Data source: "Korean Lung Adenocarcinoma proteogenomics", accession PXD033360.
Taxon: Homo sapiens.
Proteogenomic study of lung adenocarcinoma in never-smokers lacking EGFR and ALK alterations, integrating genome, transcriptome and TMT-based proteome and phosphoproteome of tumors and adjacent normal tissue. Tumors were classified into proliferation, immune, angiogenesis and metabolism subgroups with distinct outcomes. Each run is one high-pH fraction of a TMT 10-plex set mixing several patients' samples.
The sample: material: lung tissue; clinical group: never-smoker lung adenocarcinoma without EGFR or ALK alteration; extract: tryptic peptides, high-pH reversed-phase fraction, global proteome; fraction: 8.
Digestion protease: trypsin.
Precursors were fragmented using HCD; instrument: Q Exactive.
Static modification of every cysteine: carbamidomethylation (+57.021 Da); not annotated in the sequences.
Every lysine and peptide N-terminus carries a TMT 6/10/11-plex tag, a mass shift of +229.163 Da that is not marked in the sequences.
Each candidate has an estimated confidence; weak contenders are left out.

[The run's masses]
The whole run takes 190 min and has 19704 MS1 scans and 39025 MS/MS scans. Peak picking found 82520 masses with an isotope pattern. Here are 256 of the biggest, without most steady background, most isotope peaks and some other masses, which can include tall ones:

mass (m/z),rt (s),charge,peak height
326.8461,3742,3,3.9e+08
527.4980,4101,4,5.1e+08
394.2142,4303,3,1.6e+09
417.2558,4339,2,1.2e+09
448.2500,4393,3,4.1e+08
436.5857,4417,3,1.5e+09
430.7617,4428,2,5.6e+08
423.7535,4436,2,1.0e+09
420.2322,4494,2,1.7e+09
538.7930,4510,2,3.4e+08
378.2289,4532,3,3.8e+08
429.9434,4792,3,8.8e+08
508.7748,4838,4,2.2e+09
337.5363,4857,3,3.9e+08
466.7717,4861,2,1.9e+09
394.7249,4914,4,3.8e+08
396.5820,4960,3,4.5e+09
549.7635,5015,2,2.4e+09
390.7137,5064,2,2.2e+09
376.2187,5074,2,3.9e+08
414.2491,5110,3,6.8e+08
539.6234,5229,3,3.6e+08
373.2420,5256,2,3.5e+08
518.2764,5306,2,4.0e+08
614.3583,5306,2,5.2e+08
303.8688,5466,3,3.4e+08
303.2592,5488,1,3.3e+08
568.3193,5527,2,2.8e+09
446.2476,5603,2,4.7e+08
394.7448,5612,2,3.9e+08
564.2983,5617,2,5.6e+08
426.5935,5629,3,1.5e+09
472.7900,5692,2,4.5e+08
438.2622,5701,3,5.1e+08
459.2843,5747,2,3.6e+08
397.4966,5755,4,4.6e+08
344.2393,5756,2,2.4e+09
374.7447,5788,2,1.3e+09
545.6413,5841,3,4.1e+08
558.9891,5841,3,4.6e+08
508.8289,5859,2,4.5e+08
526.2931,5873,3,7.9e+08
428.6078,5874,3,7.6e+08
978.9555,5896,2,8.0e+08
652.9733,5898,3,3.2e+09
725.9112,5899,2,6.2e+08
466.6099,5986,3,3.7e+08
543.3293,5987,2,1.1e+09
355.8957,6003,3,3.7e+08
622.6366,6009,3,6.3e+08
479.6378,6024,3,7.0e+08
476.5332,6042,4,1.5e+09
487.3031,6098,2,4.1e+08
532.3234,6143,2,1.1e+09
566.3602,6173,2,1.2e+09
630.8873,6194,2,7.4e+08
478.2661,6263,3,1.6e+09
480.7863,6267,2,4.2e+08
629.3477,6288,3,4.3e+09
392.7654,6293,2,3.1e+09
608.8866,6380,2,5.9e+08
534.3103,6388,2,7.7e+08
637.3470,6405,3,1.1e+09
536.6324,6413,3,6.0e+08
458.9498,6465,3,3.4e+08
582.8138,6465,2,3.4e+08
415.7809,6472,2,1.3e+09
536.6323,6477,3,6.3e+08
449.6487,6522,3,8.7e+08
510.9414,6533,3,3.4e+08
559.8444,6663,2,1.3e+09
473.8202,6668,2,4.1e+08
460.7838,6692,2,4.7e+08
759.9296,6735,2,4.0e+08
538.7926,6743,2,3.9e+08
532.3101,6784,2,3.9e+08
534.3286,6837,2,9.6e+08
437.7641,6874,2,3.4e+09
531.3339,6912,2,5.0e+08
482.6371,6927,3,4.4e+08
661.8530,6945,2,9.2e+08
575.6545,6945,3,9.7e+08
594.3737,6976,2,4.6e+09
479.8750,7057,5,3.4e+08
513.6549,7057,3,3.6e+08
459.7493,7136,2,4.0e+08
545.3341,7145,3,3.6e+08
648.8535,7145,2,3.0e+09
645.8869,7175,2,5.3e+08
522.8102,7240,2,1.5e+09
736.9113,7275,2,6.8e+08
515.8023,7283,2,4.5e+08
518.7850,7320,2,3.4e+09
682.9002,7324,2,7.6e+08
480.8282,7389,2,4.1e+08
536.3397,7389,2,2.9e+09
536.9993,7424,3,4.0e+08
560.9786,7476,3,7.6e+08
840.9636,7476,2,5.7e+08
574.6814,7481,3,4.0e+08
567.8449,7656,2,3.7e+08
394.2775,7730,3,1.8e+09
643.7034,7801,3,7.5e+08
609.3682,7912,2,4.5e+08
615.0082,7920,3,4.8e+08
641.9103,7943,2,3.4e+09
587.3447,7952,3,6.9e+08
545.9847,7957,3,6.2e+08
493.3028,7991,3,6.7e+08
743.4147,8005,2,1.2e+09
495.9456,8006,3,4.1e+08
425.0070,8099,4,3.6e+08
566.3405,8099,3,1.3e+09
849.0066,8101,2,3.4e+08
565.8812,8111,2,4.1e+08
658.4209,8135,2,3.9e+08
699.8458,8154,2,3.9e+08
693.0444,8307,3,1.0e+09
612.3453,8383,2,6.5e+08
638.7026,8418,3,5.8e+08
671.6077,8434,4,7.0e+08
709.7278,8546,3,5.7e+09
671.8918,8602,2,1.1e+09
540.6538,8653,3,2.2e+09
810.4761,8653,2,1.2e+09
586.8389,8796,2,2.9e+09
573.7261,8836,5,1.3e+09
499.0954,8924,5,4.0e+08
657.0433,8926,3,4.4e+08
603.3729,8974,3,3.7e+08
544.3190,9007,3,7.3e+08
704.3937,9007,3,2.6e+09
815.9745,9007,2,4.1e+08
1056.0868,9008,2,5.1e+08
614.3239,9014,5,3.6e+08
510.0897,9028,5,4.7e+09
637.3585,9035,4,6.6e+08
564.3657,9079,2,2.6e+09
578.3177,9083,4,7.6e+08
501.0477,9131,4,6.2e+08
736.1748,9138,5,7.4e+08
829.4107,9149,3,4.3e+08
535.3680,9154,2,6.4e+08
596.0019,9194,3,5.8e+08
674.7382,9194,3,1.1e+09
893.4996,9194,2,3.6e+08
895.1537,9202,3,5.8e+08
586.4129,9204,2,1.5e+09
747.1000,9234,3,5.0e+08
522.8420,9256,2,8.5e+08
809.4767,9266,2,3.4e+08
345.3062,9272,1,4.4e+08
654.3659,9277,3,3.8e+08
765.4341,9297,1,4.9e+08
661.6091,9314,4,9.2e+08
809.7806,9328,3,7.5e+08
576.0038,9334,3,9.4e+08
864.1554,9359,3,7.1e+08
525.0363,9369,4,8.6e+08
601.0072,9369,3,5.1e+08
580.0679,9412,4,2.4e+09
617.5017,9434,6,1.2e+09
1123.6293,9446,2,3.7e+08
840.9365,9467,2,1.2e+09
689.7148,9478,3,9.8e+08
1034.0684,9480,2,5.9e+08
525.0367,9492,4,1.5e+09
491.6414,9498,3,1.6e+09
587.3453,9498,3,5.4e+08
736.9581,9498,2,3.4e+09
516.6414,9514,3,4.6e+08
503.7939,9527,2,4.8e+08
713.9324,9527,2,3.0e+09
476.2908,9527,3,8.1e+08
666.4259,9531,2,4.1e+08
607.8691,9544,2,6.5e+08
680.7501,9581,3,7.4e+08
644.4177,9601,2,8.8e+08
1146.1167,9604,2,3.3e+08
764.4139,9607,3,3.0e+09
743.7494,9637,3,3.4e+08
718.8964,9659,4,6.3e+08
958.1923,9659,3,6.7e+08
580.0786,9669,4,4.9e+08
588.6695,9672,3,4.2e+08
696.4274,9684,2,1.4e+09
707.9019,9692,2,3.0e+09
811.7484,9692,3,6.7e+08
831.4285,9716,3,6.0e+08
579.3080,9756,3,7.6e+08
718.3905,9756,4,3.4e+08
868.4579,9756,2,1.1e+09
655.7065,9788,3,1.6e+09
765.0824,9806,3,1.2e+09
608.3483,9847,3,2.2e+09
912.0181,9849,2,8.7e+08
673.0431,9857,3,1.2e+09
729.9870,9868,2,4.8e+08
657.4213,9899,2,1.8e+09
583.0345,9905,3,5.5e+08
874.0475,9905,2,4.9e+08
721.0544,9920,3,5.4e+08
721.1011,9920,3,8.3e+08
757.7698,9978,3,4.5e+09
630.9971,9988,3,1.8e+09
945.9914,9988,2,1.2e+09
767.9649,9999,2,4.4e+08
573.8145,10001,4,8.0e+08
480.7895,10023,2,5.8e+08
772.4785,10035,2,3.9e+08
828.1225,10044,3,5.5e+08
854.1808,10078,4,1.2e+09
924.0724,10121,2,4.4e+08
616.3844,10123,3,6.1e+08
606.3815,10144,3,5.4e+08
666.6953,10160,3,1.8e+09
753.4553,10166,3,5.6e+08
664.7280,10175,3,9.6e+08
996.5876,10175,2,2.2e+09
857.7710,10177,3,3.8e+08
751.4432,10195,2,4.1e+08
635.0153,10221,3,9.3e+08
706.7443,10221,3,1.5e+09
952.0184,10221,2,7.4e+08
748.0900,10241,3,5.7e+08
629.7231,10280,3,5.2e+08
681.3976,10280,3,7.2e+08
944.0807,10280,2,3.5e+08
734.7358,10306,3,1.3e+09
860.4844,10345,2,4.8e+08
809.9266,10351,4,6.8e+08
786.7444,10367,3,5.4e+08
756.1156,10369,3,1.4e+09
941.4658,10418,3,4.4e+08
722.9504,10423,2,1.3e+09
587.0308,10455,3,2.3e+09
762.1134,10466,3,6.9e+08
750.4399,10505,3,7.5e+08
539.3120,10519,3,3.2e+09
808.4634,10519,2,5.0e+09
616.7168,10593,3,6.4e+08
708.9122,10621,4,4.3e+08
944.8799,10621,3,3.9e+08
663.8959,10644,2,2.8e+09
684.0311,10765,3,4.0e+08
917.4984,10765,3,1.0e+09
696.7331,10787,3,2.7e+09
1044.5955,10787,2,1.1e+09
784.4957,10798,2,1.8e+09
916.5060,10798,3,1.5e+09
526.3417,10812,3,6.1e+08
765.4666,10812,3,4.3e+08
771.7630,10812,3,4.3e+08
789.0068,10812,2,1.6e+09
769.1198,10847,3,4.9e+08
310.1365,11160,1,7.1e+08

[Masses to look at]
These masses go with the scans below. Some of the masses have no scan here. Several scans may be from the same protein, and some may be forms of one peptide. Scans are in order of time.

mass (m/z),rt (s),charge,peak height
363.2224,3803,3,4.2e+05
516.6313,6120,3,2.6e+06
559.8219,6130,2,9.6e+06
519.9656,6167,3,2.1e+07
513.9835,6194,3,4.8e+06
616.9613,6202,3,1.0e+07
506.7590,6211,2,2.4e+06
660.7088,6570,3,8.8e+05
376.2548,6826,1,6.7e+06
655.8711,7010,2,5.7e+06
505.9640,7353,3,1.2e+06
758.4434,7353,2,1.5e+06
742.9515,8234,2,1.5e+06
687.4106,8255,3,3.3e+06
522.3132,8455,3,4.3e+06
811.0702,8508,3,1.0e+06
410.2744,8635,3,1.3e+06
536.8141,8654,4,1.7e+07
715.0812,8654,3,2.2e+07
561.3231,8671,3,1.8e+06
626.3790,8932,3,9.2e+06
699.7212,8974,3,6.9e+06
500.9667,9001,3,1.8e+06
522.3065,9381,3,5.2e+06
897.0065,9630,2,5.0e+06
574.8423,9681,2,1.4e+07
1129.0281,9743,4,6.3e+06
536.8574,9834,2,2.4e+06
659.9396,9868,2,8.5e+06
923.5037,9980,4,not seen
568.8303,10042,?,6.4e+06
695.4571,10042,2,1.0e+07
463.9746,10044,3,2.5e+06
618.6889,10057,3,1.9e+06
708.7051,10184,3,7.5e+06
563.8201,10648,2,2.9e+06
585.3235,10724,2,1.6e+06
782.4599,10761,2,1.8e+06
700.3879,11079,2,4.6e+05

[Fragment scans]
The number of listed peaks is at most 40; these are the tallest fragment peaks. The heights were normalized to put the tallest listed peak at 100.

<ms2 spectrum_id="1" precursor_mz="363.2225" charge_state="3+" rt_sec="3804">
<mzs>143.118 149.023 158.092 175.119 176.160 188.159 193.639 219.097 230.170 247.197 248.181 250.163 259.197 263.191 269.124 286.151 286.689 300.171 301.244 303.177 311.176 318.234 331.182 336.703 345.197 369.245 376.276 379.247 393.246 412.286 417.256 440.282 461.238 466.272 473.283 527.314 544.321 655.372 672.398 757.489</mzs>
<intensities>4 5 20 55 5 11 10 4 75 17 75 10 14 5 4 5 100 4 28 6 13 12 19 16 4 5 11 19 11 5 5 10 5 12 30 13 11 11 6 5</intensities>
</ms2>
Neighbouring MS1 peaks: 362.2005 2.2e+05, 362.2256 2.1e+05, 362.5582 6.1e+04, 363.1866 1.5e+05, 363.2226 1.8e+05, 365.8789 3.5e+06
Matches:
#1 RASAGLQR	95%
Protein: Transmembrane protein 234 (TMEM234, Q8WY98)
Peak identities:
cleaved tag	230.170
y1	175.119
y4	473.283
y1-NH3	158.092
b5^2	336.703
b3-NH3	527.314
b6^2	393.246
y5	544.321
b5-NH3	655.372
b1^2	193.639
b2-NH3	440.282
b5	672.398
y2	303.177
y2-NH3	286.151

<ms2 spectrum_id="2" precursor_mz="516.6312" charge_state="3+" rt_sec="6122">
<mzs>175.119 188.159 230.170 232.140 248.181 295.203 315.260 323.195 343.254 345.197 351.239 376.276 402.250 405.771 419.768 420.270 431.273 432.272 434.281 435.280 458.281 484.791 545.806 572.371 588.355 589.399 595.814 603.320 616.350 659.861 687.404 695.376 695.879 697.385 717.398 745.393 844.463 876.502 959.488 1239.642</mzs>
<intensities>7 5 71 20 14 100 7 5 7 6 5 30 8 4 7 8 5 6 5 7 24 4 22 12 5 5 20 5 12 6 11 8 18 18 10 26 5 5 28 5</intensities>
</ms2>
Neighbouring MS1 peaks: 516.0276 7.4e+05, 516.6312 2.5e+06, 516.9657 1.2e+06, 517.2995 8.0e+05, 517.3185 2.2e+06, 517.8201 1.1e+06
Matches:
#1 LDGTEVN[Deamidated]GRK	99%
Protein: Serine/arginine-rich splicing factor 4 (SRSF4, Q08170)
Peak identities:
y3^2	295.203
cleaved tag	230.170
y1	376.276
b7	959.488
b5	745.393
b2	458.281
y8^2	545.806
b4	616.350
y3-NH3	572.371
y4-NH3	687.404
a5	717.398
y5^2	402.250
a1	315.260
b1	343.254
y7^3	345.197
b6	844.463
y9^2	603.320
y3	589.399
a4	588.355

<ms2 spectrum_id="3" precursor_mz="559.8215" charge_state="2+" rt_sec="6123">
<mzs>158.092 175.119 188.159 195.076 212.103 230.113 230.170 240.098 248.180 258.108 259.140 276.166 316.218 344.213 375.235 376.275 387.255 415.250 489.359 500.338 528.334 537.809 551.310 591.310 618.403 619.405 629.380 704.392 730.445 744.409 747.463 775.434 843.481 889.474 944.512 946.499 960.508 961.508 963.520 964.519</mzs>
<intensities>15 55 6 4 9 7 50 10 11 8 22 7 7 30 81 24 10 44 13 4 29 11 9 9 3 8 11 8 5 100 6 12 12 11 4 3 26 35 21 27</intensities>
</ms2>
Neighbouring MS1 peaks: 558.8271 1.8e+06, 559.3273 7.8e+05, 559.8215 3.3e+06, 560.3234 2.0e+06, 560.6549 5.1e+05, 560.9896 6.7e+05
Matches:
#1 NAITDVTR	99%
Protein: Exportin-7 (XPO7, Q9UIA9)
Peak identities:
b5	744.409
y3	375.235
y1	175.119
cleaved tag	230.170
b2	415.250
b1	344.213
b3	528.334
y2-NH3	259.140
y1-NH3	158.092
y7	775.434
b6	843.481
b4	629.380
a2	387.255
y5	591.310
precursor-NH3^2	551.310
y6	704.392
y2	276.166
a1	316.218
a3	500.338

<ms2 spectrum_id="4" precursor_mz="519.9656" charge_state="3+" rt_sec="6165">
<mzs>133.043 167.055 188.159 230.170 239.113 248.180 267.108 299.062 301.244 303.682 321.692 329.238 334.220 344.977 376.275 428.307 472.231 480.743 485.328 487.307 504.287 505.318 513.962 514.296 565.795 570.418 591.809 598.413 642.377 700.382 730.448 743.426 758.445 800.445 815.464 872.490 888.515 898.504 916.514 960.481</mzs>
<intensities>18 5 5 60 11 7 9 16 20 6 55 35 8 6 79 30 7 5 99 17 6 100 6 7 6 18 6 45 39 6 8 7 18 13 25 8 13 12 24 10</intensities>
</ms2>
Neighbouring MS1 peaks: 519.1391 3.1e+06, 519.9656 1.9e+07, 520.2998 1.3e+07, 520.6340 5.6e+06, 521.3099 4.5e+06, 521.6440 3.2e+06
Matches:
#1 VVGICGTHEK	99%
Protein: Prostaglandin reductase 2 (PTGR2, Q8N8N7)
Peak identities:
y2	505.318
b3	485.328
y1	376.275
cleaved tag	230.170
y3^2	321.692
b4	598.413
y3	642.377
b1	329.238
b2	428.307
b6	815.464
b7	916.514
a1	301.244
a4	570.418
b5	758.445
C(cam) immonium	133.043
y2-H2O	487.307
y5	800.445
a7	888.515
b7-H2O	898.504
int(TH)	239.113
y6	960.481
int(HE)	267.108
a5	730.448
y4	743.426
y6-NH3^2	472.231
precursor-H2O^3 isotope	514.296
b9^2	591.809
precursor-H2O^3	513.962
y8^2	565.795
y6^2	480.743

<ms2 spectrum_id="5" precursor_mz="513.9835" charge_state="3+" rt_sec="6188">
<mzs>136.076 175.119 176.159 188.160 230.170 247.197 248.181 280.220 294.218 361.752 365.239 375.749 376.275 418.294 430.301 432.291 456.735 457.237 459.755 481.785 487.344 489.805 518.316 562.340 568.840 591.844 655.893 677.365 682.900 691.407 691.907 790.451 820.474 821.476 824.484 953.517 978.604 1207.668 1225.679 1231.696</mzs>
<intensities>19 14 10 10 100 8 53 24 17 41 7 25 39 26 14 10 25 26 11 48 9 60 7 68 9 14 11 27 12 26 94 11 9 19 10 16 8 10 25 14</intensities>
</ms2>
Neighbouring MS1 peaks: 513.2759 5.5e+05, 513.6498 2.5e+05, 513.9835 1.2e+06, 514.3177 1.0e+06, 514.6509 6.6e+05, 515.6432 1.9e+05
Matches:
#1 KYIDGEK	99%
Protein: Shootin-1 (SHTN1, A0MZ66)
Peak identities:
cleaved tag	230.170
y3	562.340
b4^2	489.805
y1	376.275
y4	677.365
b2^2	375.749
Y immonium	136.076
b1^2	294.218
y6	953.517
y5	790.451
b3^2	432.291
b4	978.604
b5^2	518.316

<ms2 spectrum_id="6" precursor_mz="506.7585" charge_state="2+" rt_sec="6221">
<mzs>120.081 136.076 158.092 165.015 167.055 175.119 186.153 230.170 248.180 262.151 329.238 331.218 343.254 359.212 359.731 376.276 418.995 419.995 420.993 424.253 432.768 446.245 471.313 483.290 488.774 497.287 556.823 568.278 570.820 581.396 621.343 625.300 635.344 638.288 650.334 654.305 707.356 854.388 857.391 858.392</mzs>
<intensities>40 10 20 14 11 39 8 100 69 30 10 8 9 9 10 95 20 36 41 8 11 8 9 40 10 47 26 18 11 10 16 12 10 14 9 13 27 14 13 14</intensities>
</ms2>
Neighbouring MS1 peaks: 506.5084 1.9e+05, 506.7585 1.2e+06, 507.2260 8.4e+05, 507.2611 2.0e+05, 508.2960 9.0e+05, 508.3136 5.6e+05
Matches:
#1 ESFGGMR	95%
Protein: Cleavage and polyadenylation specificity factor subunit 1 (CPSF1, Q10570)
Peak identities:
cleaved tag	230.170
F immonium	120.081
y1	175.119
b5	707.356
y1-NH3	158.092
y6	654.305
b4	650.334
b1	359.212
b2	446.245
a1	331.218

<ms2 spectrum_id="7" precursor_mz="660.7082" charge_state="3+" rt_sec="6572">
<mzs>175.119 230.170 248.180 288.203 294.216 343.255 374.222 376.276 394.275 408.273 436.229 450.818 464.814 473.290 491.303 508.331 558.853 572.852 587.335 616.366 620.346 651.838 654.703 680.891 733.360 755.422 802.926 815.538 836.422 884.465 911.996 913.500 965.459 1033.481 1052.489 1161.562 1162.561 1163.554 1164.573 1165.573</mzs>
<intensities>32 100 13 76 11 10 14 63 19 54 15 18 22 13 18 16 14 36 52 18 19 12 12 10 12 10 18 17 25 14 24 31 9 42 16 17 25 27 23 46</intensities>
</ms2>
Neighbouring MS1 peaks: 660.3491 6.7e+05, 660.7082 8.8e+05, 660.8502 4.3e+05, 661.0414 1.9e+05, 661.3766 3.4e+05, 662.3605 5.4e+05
Matches:
#1 KVELSESEEDK	99%
Protein: Serine/arginine repetitive matrix protein 1 (SRRM1, Q8IYB3)
Peak identities:
cleaved tag	230.170
y1	376.276
b3^2	408.273
y8	1165.573
b6^2	572.852
y5	836.422
b4^2	464.814
y3	620.346
b7^2	616.366
b10^2	802.926
y2	491.303
b3	815.538
b5^2	508.331
y7	1052.489
y2-H2O	473.290
precursor-H2O^3	654.703
b1^2	294.216
b8^2	680.891
y6	965.459

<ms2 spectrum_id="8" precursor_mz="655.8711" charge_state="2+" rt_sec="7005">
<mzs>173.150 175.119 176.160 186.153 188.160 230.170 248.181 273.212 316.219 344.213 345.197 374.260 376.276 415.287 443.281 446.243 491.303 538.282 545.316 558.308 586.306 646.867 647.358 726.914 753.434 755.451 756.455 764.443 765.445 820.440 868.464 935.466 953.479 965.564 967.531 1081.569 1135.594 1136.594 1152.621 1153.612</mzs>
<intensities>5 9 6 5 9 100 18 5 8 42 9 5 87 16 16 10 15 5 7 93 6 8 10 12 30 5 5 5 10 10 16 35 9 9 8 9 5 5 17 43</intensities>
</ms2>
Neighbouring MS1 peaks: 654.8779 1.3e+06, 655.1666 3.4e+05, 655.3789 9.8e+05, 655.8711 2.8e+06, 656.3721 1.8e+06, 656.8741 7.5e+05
Matches:
#1 NVDVYDK	98%
Protein: Eukaryotic translation initiation factor 4 gamma 2 (EIF4G2, P78344)
Peak identities:
cleaved tag	230.170
b3	558.308
y1	376.276
b1	344.213
b6	935.466
y4	753.434
b2	443.281
a2	415.287
y5	868.464
y2	491.303
b5	820.440
precursor-NH3^2	647.358
y6	967.531
a1	316.219
precursor-H2O^2	646.867

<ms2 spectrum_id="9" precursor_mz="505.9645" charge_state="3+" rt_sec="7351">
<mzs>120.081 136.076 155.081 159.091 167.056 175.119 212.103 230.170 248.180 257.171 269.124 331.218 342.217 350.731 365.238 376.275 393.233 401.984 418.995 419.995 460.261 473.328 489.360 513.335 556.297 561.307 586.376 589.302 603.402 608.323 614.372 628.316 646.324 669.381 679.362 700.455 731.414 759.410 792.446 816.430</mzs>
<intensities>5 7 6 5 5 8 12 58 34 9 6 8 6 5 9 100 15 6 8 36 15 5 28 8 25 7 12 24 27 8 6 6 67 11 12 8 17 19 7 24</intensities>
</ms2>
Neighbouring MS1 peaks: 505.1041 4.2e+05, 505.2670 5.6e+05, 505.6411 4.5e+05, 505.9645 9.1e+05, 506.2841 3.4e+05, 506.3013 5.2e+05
Matches:
#1 TEEGLGPNIK	99%
Protein: Dolichyl-diphosphooligosaccharide--protein glycosyltransferase subunit STT3B (STT3B, Q8TCJ2)
Peak identities:
y1	376.275
b4	646.324
cleaved tag	230.170
y2	489.360
y3	603.402
b6	816.430
b3	589.302
b5	759.410
a5	731.414
b2	460.261
int(PN)	212.103
y3-NH3	586.376
y4	700.455
b1	331.218
a3	561.307
y4-NH3^2	342.217
b4-H2O	628.316
int(GPN)	269.124
int(GP)	155.081
y4^2	350.731

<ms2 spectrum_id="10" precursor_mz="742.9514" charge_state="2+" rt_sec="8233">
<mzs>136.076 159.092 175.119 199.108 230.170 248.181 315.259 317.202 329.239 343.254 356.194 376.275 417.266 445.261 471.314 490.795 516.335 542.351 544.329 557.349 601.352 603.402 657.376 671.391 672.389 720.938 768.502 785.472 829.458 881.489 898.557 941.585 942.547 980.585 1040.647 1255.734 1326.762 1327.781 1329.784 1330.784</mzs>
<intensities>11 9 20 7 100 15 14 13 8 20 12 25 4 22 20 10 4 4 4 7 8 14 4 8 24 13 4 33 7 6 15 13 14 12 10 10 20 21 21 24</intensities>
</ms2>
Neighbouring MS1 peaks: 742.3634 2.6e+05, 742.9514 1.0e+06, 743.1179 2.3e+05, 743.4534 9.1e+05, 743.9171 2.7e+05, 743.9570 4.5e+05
Matches:
#1 SQVGAIIITPTR	99%
Protein: ATP-dependent RNA helicase DDX55 (DDX55, Q8NHQ9)
Peak identities:
cleaved tag	230.170
b6	785.472
b5	672.389
b2	445.261
y1	175.119
b7	898.557
b1	317.202
y9	941.585
y3-NH3	356.194
y10	1040.647
b4	601.352
b3	544.329
a3	516.335
a2	417.266

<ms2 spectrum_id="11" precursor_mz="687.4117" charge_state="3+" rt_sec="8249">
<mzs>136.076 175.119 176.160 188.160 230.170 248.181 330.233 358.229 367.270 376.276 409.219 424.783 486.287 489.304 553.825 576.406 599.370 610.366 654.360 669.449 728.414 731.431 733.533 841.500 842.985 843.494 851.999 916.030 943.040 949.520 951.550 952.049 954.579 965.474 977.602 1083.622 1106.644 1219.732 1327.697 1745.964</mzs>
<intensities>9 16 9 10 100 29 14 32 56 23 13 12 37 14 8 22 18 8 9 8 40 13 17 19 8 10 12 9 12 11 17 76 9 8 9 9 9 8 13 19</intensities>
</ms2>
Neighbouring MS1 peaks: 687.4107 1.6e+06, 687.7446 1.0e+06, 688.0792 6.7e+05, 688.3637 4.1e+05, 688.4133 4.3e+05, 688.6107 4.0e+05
Matches:
#1 QQLELLEEDKK	99%
Protein: Shootin-1 (SHTN1, A0MZ66)
Peak identities:
cleaved tag	230.170
y2^2	367.270
b4	728.414
b2	486.287
b1	358.229
y1	376.276
b5	841.500
b3	599.370
y2	733.533
a1	330.233
y4^2	489.304
b9	1327.697
y8^2	731.431
y3^2	424.783
y10^2	851.999
y10-NH3^2	843.494
b6	954.579
y4	977.602
b7	1083.622
y5	1106.644
y5^2	553.825
b10^2	842.985
y6	1219.732
y6^2	610.366

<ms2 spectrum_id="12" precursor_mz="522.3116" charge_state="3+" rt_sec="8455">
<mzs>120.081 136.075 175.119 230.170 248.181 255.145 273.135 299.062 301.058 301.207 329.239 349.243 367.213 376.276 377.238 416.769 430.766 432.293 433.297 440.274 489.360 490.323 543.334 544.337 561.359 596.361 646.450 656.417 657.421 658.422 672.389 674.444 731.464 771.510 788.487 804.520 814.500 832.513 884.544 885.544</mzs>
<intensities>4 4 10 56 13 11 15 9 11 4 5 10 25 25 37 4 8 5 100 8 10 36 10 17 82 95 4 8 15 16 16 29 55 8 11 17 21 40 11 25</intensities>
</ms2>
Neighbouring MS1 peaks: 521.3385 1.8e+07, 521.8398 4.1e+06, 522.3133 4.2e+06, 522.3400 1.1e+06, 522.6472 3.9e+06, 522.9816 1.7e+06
Matches:
#1 FLALGTHYGK	99%
Protein: Vacuolar protein sorting-associated protein 41 homolog (VPS41, P49754)
Peak identities:
y2	433.297
y3	596.361
b3	561.359
cleaved tag	230.170
b5	731.464
b6	832.513
b1	377.238
b2	490.323
b4	674.444
y1	376.276
y4^2	367.213
b6-H2O	814.500
a6	804.520
a1	349.243
Y immonium	136.075
a4	646.450
F immonium	120.081

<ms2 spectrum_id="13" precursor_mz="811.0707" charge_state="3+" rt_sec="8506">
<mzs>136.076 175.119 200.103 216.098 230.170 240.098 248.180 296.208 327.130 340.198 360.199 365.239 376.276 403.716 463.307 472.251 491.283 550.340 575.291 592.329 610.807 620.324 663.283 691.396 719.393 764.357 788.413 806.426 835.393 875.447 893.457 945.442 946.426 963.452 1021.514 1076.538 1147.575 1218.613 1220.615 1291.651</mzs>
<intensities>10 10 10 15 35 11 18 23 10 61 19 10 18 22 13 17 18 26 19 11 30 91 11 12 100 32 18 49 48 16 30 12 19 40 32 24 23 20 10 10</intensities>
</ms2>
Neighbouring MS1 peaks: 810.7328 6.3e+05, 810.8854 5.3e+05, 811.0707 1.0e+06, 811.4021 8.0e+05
Matches:
#1 FNEVSSQQAAIQAYEDM[Oxidation]VR	90%
Protein: Ferroptosis suppressor protein 1 (AIFM2, Q9BRQ8)
Peak identities:
b4	719.393
b3	620.324
b5	806.426
y7-CH4SO	835.393
y8-CH4SO	963.452
cleaved tag	230.170
b7	1021.514
y6-CH4SO	764.357
b6	893.457
y9-CH4SO	1076.538
y10-CH4SO	1147.575
y11-CH4SO	1218.613
b5-H2O	788.413
b2	491.283
y4-CH4SO	472.251
b6-H2O	875.447
int(SQ)	216.098
a4	691.396
a3	592.329
Y immonium	136.076
int(QA)	200.103
b9	1220.615
y1	175.119
b10	1291.651

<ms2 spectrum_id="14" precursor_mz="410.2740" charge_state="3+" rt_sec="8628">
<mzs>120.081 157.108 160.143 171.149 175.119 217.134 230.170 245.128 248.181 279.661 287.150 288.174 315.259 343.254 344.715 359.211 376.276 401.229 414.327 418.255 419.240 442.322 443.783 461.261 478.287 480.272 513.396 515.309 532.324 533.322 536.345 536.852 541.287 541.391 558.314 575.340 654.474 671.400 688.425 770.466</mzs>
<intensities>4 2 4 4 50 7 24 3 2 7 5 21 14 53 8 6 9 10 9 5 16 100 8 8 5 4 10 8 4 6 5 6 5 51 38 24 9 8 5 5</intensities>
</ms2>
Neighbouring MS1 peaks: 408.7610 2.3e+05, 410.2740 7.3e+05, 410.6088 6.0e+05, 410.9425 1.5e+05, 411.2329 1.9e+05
Matches:
#1 LVVLPFRR	99%
Protein: Cleavage and polyadenylation specificity factor subunit 1 (CPSF1, Q10570)
Peak identities:
b2	442.322
b1	343.254
b3	541.391
y1	175.119
y4-NH3	558.314
y4	575.340
cleaved tag	230.170
y4^2	288.174
a1	315.259
a3	513.396
int(PFR)	401.229
b4	654.474
a2	414.327
y7^2	443.783
y3-NH3	461.261
y5-NH3	671.400
y5^2	344.715
int(PF-CO)	217.134
y4-NH3^2	279.661
y5	688.425
y6-NH3	770.466
y3	478.287
F immonium	120.081
int(PF)	245.128
y1-H2O	157.108

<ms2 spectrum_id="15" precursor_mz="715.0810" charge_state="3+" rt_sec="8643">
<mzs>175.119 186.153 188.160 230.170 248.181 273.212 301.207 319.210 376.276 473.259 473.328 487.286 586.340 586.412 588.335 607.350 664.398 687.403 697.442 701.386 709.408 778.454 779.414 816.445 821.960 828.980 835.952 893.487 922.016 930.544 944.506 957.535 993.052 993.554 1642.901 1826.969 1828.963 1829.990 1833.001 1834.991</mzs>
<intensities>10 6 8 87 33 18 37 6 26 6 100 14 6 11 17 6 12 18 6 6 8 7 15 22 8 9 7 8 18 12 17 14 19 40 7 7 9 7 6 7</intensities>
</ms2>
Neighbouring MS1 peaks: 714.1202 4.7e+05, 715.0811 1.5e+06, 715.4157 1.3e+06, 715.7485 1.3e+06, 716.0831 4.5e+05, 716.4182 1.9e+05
Matches:
#1 AWTVEQLRSEQLPK	99%
Protein: Peptidyl-prolyl cis-trans isomerase FKBP3 (FKBP3, Q00688)
Peak identities:
y2	473.328
cleaved tag	230.170
b1	301.207
y1	376.276
b5	816.445
y13^2	922.016
b4	687.403
a1	273.212
b6	944.506
b3	588.335
b11^2	779.414
b2	487.286
y6	930.544
y9^2	664.398
y3	586.412
y12^2	828.980
precursor-NH3^3	709.408
y11^2	778.454
b12^2	835.952
b8^2	607.350
y4-NH3	697.442

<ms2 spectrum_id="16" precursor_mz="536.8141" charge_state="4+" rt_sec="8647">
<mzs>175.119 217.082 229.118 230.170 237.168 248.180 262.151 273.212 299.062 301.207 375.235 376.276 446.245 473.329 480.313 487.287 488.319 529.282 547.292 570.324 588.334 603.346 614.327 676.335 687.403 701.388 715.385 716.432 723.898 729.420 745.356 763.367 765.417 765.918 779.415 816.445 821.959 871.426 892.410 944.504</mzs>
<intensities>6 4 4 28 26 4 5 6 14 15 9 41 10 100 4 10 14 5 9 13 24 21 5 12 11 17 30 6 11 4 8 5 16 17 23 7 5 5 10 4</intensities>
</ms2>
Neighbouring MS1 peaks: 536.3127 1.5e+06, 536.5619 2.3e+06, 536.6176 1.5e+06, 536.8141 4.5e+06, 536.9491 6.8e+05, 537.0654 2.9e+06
Matches:
#1 AWTVEQLRSEQLPK picked at isotope +1	99%
Protein: Peptidyl-prolyl cis-trans isomerase FKBP3 (FKBP3, Q00688)
Peak identities:
y2	473.329
y1	376.276
b10^2	715.385
cleaved tag	230.170
y2^2	237.168
b3	588.334
b11^2	779.415
b1	301.207
b3-H2O	570.324
b4	687.403
b2	487.287
b5	816.445
a1	273.212
b6	944.504
int(VE)	229.118
int(SE)	217.082

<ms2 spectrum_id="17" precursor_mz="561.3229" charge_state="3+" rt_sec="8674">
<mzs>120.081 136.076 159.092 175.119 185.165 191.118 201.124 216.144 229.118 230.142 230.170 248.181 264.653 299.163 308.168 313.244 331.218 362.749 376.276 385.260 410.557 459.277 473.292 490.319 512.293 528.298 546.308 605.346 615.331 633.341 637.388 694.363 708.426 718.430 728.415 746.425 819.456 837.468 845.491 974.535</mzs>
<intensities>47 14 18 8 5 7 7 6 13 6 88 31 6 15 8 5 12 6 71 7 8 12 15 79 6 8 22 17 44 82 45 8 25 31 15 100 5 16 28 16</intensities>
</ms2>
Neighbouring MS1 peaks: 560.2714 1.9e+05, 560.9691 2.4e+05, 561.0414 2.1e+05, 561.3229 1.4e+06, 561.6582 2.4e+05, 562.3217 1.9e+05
Matches:
#1 TQSSLVEAFNK	99%
Protein: Zinc finger protein 687 (ZNF687, Q8N1G0)
Peak identities:
b5	746.425
cleaved tag	230.170
b4	633.341
y2	490.319
y1	376.276
F immonium	120.081
y3	637.388
b4-H2O	615.331
a5	718.430
b6	845.491
y4	708.426
b3	546.308
a4	605.346
b7	974.535
y5	837.468
y2-NH3	473.292
b5-H2O	728.415
int(VE)	229.118
b2	459.277
b1	331.218
b3-H2O	528.298
int(SL)	201.124
y5-H2O	819.456

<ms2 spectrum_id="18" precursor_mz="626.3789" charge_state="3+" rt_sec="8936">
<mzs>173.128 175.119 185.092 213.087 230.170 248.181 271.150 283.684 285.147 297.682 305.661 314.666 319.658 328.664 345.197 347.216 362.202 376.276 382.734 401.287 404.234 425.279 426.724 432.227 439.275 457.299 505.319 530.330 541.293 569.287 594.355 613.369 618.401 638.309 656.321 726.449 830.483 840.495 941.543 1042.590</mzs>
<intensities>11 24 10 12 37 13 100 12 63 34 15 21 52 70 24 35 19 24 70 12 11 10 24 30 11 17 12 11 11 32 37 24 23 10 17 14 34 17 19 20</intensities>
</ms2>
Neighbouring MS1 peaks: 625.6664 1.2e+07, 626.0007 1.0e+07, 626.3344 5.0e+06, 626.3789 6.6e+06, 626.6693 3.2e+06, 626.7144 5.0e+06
Matches:
#1 LNHVAIAVPDLEK	99%
Protein: Methylmalonyl-CoA epimerase, mitochondrial (MCEE, Q96PE7)
Peak identities:
b5^2	382.734
b3	594.355
cleaved tag	230.170
b4^2	347.216
b3^2	297.682
y5	830.483
y1	376.276
y3	618.401
b2	457.299
y2	505.319
b6^2	439.275
Probable co-eluting peptide: DSHSLTTNIM[Oxidation]EILR/3 at m/z 625.67, with y1 175.119, y3 401.287, b2 432.227, y4 530.330, b3 569.287, b4 656.321

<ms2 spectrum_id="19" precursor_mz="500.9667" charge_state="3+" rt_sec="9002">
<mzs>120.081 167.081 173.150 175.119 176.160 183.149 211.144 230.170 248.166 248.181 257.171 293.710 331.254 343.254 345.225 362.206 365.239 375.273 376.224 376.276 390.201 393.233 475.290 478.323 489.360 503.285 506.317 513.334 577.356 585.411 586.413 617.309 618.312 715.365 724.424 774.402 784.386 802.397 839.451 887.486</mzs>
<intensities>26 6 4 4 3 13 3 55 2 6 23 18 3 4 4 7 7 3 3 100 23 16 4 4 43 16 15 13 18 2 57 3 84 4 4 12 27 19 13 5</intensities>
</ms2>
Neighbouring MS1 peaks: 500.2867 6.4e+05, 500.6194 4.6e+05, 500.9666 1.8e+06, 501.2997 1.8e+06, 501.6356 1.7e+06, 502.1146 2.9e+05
Matches:
#1 CLDPSLPLK	99%
Protein: Complement component C1q receptor (CD93, Q9NPY3)
Peak identities:
y1	376.276
b3	618.312
y3	586.413
cleaved tag	230.170
y2	489.360
b5-H2O	784.386
b1	390.201
b5	802.397
y3^2	293.710
b2	503.285
int(LP-CO)	183.149
a5	774.402
a1	362.206
b4	715.365
a2	475.290
int(LP)	211.144

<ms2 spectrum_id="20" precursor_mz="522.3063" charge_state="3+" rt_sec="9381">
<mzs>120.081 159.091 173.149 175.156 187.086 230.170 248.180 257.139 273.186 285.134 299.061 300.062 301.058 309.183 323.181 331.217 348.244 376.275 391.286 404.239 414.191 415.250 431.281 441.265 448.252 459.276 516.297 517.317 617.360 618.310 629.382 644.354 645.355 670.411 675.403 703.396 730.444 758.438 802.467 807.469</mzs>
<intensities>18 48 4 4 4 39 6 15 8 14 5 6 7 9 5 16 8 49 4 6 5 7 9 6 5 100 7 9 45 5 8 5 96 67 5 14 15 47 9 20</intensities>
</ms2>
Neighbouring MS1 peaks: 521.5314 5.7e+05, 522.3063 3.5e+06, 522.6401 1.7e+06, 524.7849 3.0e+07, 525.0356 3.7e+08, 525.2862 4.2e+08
Matches:
#1 TQWIHFFK	99%
Protein: Matrix metalloproteinase-19 (MMP19, Q99542)
Peak identities:
b2	459.276
b3	645.355
y3	670.411
y1	376.275
W immonium	159.091
b4	758.438
a3	617.360
cleaved tag	230.170
y4	807.469
F immonium	120.081
b1	331.217
a4	730.444
int(HF-CO)	257.139
int(HF)	285.134
a2	431.281
precursor-H2O^3	516.297
y4^2	404.239
b2-H2O	441.265
b5^2	448.252

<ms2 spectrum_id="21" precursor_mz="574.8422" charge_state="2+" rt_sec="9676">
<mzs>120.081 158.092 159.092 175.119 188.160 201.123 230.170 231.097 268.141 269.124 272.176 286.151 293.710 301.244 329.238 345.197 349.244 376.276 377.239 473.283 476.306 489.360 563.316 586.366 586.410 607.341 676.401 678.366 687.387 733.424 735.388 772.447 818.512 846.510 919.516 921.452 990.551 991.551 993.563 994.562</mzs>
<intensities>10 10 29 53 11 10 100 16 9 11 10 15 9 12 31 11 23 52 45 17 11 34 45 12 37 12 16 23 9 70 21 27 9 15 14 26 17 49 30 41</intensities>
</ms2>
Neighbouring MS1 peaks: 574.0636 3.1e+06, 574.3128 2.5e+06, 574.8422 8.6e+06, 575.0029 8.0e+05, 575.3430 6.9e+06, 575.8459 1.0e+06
Matches:
#1 FWIGLQR	99%
Protein: Complement component C1q receptor (CD93, Q9NPY3)
Peak identities:
cleaved tag	230.170
b4	733.424
y1	175.119
b1	377.239
b2	563.316
W immonium	159.092
y6	772.447
a1	349.244
y4	473.283
b3	676.401
b5	846.510
y2-NH3	286.151
y5	586.366
F immonium	120.081
y1-NH3	158.092
a5	818.512

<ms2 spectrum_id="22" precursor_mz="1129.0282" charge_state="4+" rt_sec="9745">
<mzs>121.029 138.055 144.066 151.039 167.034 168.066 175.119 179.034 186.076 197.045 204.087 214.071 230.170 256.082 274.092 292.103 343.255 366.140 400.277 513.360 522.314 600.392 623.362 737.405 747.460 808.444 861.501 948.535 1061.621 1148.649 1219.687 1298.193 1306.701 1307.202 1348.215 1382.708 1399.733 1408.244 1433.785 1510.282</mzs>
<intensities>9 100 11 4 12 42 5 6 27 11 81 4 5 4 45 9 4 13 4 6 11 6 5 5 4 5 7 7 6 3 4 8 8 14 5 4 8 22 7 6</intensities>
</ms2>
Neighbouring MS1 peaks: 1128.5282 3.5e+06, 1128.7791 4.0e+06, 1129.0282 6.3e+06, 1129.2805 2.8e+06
Matches:
#1 LGLSFNSISAVDNGSLANTPHLR, glycosylated (about 1899 Da of glycan, composition uncertain), taking the precursor as the M+2 isotope peak	90%
Protein: Decorin (DCN, P07585)
Peak identities:
HexNAc fragment	138.055
HexNAc	204.087
HexNAc-2H2O	168.066
HexNAc-H2O	186.076
Y1^2	1408.244
Y0^2 isotope	1307.202
HexHexNAc	366.140
y4	522.314
HexNAc fragment	144.066
Y0^2	1306.701
b7	948.535
b12	1433.785
b6	861.501
b3	513.360
b4	600.392
b8	1061.621
y7	808.444
cleaved tag	230.170
y5	623.362
y6	737.405
y1	175.119
b1	343.255
b5	747.460
b10	1219.687
b2	400.277
b9	1148.649

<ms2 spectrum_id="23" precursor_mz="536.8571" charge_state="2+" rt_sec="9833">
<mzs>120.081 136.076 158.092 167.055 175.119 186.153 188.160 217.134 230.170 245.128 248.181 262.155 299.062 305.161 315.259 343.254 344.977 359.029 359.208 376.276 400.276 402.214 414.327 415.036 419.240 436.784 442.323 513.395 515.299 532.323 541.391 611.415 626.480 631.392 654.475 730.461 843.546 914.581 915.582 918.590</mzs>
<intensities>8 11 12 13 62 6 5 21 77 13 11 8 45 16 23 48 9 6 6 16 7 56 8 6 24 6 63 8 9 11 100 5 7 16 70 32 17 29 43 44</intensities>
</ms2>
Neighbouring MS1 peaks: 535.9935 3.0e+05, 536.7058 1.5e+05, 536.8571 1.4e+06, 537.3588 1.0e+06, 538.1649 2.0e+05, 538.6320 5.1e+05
Compared with scan 14, the neutral mass is about 156.10 Da lighter. Recurring here: scan 14's b1, b2, b3, b4 and y1. Moved by the same mass: that scan's y4 to 419.240 (y3 here), y5 to 532.323 (y4 here).
Matches:
#1 LVVLPFR	99%
Protein: Cleavage and polyadenylation specificity factor subunit 1 (CPSF1, Q10570)
Peak identities:
b3	541.391
cleaved tag	230.170
b4	654.475
b2	442.323
y1	175.119
y3-NH3	402.214
b1	343.254
y6	730.461
y3	419.240
a1	315.259
int(PF-CO)	217.134
y2-NH3	305.161
y5	631.392
int(PF)	245.128
y1-NH3	158.092
y4	532.323
y4-NH3	515.299
F immonium	120.081
a2	414.327
a3	513.395
a4	626.480

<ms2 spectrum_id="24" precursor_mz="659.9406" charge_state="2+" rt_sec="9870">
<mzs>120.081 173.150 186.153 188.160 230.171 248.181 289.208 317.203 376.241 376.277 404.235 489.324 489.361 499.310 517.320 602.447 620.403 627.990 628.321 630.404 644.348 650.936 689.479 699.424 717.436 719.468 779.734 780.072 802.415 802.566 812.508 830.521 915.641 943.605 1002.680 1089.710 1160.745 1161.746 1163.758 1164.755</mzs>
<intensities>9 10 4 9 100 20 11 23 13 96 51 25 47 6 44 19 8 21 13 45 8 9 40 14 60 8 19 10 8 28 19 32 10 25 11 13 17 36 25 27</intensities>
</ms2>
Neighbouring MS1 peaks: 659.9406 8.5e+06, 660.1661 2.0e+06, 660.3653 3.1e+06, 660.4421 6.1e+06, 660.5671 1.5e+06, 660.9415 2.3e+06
Matches:
#1 SSLISLLK	85%
#2 SSILSLIK	10%
Protein: Eukaryotic translation initiation factor 4 gamma 2 (EIF4G2, P78344) (or a close relative)
Peak identities (first sequence):
cleaved tag	230.171
y1	376.277
b5	717.436
b2	404.235
y2	489.361
b4	630.404
b3	517.320
y4	689.479
b6	830.521
y5	802.566
b7	943.605
a3	489.324
b1	317.203
b6-H2O	812.508
y3	602.447
b5-H2O	699.424
a2	376.241
y7	1002.680
a1	289.208
y6	915.641
precursor-H2O^2	650.936
b3-H2O	499.310

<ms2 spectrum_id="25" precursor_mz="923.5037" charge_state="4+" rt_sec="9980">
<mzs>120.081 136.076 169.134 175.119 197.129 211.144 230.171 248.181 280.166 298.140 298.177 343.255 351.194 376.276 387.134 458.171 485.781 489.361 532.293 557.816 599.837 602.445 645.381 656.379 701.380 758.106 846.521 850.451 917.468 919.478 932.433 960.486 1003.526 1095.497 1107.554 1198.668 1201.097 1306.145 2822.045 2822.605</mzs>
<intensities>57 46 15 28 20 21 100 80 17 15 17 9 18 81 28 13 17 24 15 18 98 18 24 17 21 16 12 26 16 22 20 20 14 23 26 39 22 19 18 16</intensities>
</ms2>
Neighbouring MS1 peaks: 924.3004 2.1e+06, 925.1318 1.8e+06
Matches:
#1 RAEDGIVLDLPLYPAHPQDFHEVEDLIK picked at isotope +3	85%
Protein: Phenazine biosynthesis-like domain-containing protein (PBLD, P30039)
Peak identities:
cleaved tag	230.171
b9^2	599.837
y1	376.276
F immonium	120.081
Y immonium	136.076
b9	1198.668
y2	489.361
b4	701.380
y3	602.445
b4^2	351.194
b10^2	656.379
b7^2	485.781
y5	846.521

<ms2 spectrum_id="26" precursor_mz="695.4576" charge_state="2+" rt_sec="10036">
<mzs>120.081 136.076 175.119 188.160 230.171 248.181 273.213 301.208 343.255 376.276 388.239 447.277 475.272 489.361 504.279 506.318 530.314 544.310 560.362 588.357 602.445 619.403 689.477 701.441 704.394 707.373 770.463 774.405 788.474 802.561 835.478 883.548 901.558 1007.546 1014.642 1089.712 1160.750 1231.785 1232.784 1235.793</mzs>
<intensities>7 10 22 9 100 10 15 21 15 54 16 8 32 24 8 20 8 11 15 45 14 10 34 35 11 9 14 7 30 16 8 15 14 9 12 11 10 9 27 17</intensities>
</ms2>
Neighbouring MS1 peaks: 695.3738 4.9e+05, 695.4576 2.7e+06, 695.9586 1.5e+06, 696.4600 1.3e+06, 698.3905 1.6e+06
Compared with scan 24, this peptide measures about 71.03 Da heavier. Shared peaks include scan 24's y1, y2, y3, y4 and y5. Shifted by that mass: that scan's b1 to 388.239 (b2 here), b2 to 475.272 (b3 here), b3 to 588.357 (b4 here), b4 to 701.441 (b5 here), b5 to 788.474 (b6 here).
Matches:
#1 ASSLISLLK	99%
Protein: Eukaryotic translation initiation factor 4 gamma 2 (EIF4G2, P78344)
Peak identities:
cleaved tag	230.171
y1	376.276
b4	588.357
b5	701.441
y4	689.477
b3	475.272
b6	788.474
y2	489.361
b1	301.208
b2	388.239
y5	802.561
b7-H2O	883.548
a1	273.213
a4	560.362
y3	602.445
b7	901.558
b6-H2O	770.463
b8	1014.642
y8	1089.712
a3	447.277

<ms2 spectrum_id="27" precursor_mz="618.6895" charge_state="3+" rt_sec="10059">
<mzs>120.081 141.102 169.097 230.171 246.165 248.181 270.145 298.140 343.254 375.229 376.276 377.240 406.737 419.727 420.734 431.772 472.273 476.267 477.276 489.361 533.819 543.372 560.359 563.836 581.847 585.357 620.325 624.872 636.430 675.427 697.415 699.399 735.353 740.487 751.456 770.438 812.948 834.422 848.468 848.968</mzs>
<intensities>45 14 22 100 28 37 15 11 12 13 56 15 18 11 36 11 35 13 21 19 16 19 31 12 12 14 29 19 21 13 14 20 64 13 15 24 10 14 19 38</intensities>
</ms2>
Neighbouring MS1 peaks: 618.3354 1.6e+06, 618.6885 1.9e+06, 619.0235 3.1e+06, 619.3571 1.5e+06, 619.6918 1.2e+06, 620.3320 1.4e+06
Matches:
#1 FAGDDVIRDFLK	99%
Protein: U3 small nucleolar RNA-associated protein 14 homolog A (UTP14A, Q9BVJ6) (or a close relative)
Peak identities:
cleaved tag	230.171
b5	735.353
y1	376.276
F immonium	120.081
y7^2	560.359
b4	620.325
y3	636.430
y2	489.361
b1	377.240
y4	751.456
b6	834.422

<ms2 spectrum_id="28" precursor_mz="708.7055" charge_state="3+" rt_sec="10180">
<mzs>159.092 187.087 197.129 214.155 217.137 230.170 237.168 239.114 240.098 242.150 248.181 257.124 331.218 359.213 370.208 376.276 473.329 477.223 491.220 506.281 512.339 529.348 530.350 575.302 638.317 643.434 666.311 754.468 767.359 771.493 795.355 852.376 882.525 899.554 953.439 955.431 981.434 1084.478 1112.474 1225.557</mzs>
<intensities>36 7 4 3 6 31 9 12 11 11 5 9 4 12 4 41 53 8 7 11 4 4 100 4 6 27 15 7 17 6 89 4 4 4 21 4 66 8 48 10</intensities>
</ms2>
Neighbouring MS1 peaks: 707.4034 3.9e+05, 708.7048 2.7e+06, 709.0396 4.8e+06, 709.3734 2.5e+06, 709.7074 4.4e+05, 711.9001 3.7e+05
Matches:
#1 EFCEWMIQQIGPK	99%
Protein: HLA class II histocompatibility antigen, DM alpha chain (HLA-DMA, P28067)
Peak identities:
y3	530.350
b4	795.355
b5	981.434
y2	473.329
b6	1112.474
y1	376.276
W immonium	159.092
cleaved tag	230.170
y4	643.434
a5	953.439
a4	767.359
b3	666.311
b1	359.213
int(IQ)	242.150
b2	506.281
b7	1225.557
int(QQ)	257.124
y2^2	237.168
a6	1084.478
y5-NH3	754.468
a3	638.317
y5	771.493
y6	899.554
int(IQQ)	370.208
y6-NH3	882.525
y3-H2O	512.339
a1	331.218
int(IQ-CO)	214.155

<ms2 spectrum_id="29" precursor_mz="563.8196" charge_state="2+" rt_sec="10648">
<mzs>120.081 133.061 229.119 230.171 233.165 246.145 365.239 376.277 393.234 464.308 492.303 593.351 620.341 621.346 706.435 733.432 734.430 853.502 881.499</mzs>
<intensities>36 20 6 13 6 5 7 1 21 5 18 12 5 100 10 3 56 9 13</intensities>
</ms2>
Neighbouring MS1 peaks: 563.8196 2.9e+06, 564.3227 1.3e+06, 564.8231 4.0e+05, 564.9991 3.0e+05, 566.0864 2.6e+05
Matches:
#1 YVELFLN	99%
Protein: Heterogeneous nuclear ribonucleoprotein H (HNRNPH1, P31943) (or a close relative)
Peak identities:
b3	621.346
b4	734.430
F immonium	120.081
b1	393.234
y1	133.061
b2	492.303
cleaved tag	230.171
b5	881.499
a3	593.351
a4	706.435
a5	853.502
a1	365.239
y2-NH3	229.119
a2	464.308
y2	246.145

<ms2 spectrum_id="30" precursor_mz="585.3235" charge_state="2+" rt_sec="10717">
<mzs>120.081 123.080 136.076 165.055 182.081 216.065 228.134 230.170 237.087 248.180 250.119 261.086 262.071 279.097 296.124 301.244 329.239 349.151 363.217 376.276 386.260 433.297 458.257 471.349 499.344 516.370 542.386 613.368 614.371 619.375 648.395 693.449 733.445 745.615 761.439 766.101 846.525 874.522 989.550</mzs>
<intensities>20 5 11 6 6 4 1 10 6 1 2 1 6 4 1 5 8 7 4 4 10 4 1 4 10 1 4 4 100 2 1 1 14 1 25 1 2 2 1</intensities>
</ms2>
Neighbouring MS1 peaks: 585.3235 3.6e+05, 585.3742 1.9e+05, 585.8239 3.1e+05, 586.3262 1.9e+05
Matches:
#1 VGIDFLNY	99%
Protein: Heat shock 70 kDa protein 12A (HSPA12A, O43301)
Peak identities:
b4	614.371
b5	761.439
F immonium	120.081
a5	733.445
Y immonium	136.076
cleaved tag	230.170
b3	499.344
b2	386.260
b1	329.239
y1	182.081
a1	301.244
y2-NH3	279.097
a3	471.349
b6	874.522
a6	846.525
int(LN)	228.134
y2	296.124

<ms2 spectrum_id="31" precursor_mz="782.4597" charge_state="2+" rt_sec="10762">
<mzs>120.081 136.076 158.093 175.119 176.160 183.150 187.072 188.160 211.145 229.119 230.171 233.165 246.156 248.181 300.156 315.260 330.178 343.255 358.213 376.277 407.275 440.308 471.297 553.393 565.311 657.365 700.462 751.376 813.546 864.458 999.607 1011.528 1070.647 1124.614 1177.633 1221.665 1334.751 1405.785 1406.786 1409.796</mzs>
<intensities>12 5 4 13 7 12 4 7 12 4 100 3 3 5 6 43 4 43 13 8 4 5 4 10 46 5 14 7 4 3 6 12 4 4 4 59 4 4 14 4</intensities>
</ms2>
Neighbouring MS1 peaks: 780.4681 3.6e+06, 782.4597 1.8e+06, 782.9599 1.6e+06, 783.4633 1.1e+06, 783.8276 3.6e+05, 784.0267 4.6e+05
Matches:
#1 LPIFIADAFTAR	99%
Protein: Phenazine biosynthesis-like domain-containing protein (PBLD, P30039)
Peak identities:
cleaved tag	230.171
y11	1221.665
y5	565.311
b1	343.255
a1	315.260
b4	700.462
y1	175.119
int(PIF)	358.213
int(PI)	211.145
y9	1011.528
F immonium	120.081
int(PI-CO)	183.150
b3	553.393
y7	751.376
b7	999.607
int(IAD)	300.156
int(PIFIAD)	657.365
b2	440.308
b8	1070.647
y10	1124.614
int(AD)	187.072
y3-NH3	330.178
b5	813.546
int(PIFI)	471.297
y1-NH3	158.093
y8	864.458
y2	246.156

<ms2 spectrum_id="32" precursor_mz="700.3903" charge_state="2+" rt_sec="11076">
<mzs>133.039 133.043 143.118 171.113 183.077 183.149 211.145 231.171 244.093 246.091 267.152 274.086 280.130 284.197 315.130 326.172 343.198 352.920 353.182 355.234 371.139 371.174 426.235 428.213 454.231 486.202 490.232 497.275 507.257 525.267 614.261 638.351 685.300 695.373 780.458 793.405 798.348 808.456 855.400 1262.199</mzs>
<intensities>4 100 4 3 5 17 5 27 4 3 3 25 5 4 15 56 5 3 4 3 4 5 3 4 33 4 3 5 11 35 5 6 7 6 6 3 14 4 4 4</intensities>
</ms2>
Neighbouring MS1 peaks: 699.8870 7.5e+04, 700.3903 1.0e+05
Matches: unknown

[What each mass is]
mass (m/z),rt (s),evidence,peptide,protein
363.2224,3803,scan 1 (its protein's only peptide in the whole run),RASAGLQR,TMEM234 (rests on one peptide)
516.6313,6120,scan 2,LDGTEVN[Deamidated]GRK,SRSF4
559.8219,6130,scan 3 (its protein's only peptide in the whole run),NAITDVTR,XPO7 (rests on one peptide)
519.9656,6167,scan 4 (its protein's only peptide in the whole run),VVGICGTHEK,PTGR2 (rests on one peptide)
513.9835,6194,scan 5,KYIDGEK,SHTN1
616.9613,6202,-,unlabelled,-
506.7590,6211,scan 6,ESFGGMR,CPSF1
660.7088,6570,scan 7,KVELSESEEDK,SRRM1
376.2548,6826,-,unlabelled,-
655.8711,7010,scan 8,NVDVYDK,EIF4G2
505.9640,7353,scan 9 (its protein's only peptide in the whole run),TEEGLGPNIK,STT3B (rests on one peptide)
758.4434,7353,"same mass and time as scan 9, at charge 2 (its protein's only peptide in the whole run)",TEEGLGPNIK,STT3B (rests on one peptide)
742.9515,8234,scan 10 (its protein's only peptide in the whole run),SQVGAIIITPTR,DDX55 (rests on one peptide)
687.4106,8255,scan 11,QQLELLEEDKK,SHTN1
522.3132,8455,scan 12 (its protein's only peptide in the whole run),FLALGTHYGK,VPS41 (rests on one peptide)
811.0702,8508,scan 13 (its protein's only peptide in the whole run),FNEVSSQQAAIQAYEDM[Oxidation]VR,AIFM2 (rests on one peptide)
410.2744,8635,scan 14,LVVLPFRR,CPSF1
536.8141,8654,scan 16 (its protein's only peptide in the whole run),AWTVEQLRSEQLPK picked at isotope +1,FKBP3 (rests on one peptide)
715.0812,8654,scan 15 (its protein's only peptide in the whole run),AWTVEQLRSEQLPK,FKBP3 (rests on one peptide)
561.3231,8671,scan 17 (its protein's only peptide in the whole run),TQSSLVEAFNK,ZNF687 (rests on one peptide)
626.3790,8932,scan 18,LNHVAIAVPDLEK,MCEE
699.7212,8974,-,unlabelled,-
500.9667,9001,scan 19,CLDPSLPLK,CD93
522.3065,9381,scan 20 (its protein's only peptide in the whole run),TQWIHFFK,MMP19 (rests on one peptide)
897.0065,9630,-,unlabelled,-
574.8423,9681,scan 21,FWIGLQR,CD93
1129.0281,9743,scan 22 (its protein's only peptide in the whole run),"LGLSFNSISAVDNGSLANTPHLR with an N-glycan of about 1899 Da, composition not settled, taking the precursor as the M+2 isotope peak",DCN (rests on one peptide)
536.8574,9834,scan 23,LVVLPFR,CPSF1
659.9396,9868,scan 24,SSLISLLK,EIF4G2 (or a close relative)
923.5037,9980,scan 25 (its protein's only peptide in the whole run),RAEDGIVLDLPLYPAHPQDFHEVEDLIK picked at isotope +3,PBLD (rests on one peptide)
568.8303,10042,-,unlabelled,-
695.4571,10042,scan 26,ASSLISLLK,EIF4G2
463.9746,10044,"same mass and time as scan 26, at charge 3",ASSLISLLK,EIF4G2
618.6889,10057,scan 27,FAGDDVIRDFLK,UTP14A (or a close relative)
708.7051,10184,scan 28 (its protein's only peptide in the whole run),EFCEWMIQQIGPK,HLA-DMA (rests on one peptide)
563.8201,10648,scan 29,YVELFLN,HNRNPH1 (or a close relative)
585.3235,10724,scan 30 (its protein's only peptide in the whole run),VGIDFLNY,HSPA12A (rests on one peptide)
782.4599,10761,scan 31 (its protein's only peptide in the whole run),LPIFIADAFTAR,PBLD (rests on one peptide)
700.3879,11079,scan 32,unlabelled,-

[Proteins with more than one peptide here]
- Scans 5 and 11: 2 peptides of Shootin-1 (SHTN1, A0MZ66). These scans cover residues 308-318 and 568-574 of its 631 residues.
- Scans 6, 14 and 23: 3 peptides of Cleavage and polyadenylation specificity factor subunit 1 (CPSF1, Q10570). These scans cover residues 159-166 and 1289-1295 of its 1443 residues.
- Scans 8, 24 and 26: 3 peptides of Eukaryotic translation initiation factor 4 gamma 2 (EIF4G2, P78344). These scans cover residues 181-187 and 600-608 of its 907 residues. 1 of the peptides could also come from a close relative.
- Scans 19 and 21: 2 peptides of Complement component C1q receptor (CD93, Q9NPY3). These scans cover residues 93-99 and 104-112 of its 652 residues.
- Scans 25 and 31: 2 peptides of Phenazine biosynthesis-like domain-containing protein (PBLD, P30039). These scans cover residues 3-14 and 114-141 of its 288 residues.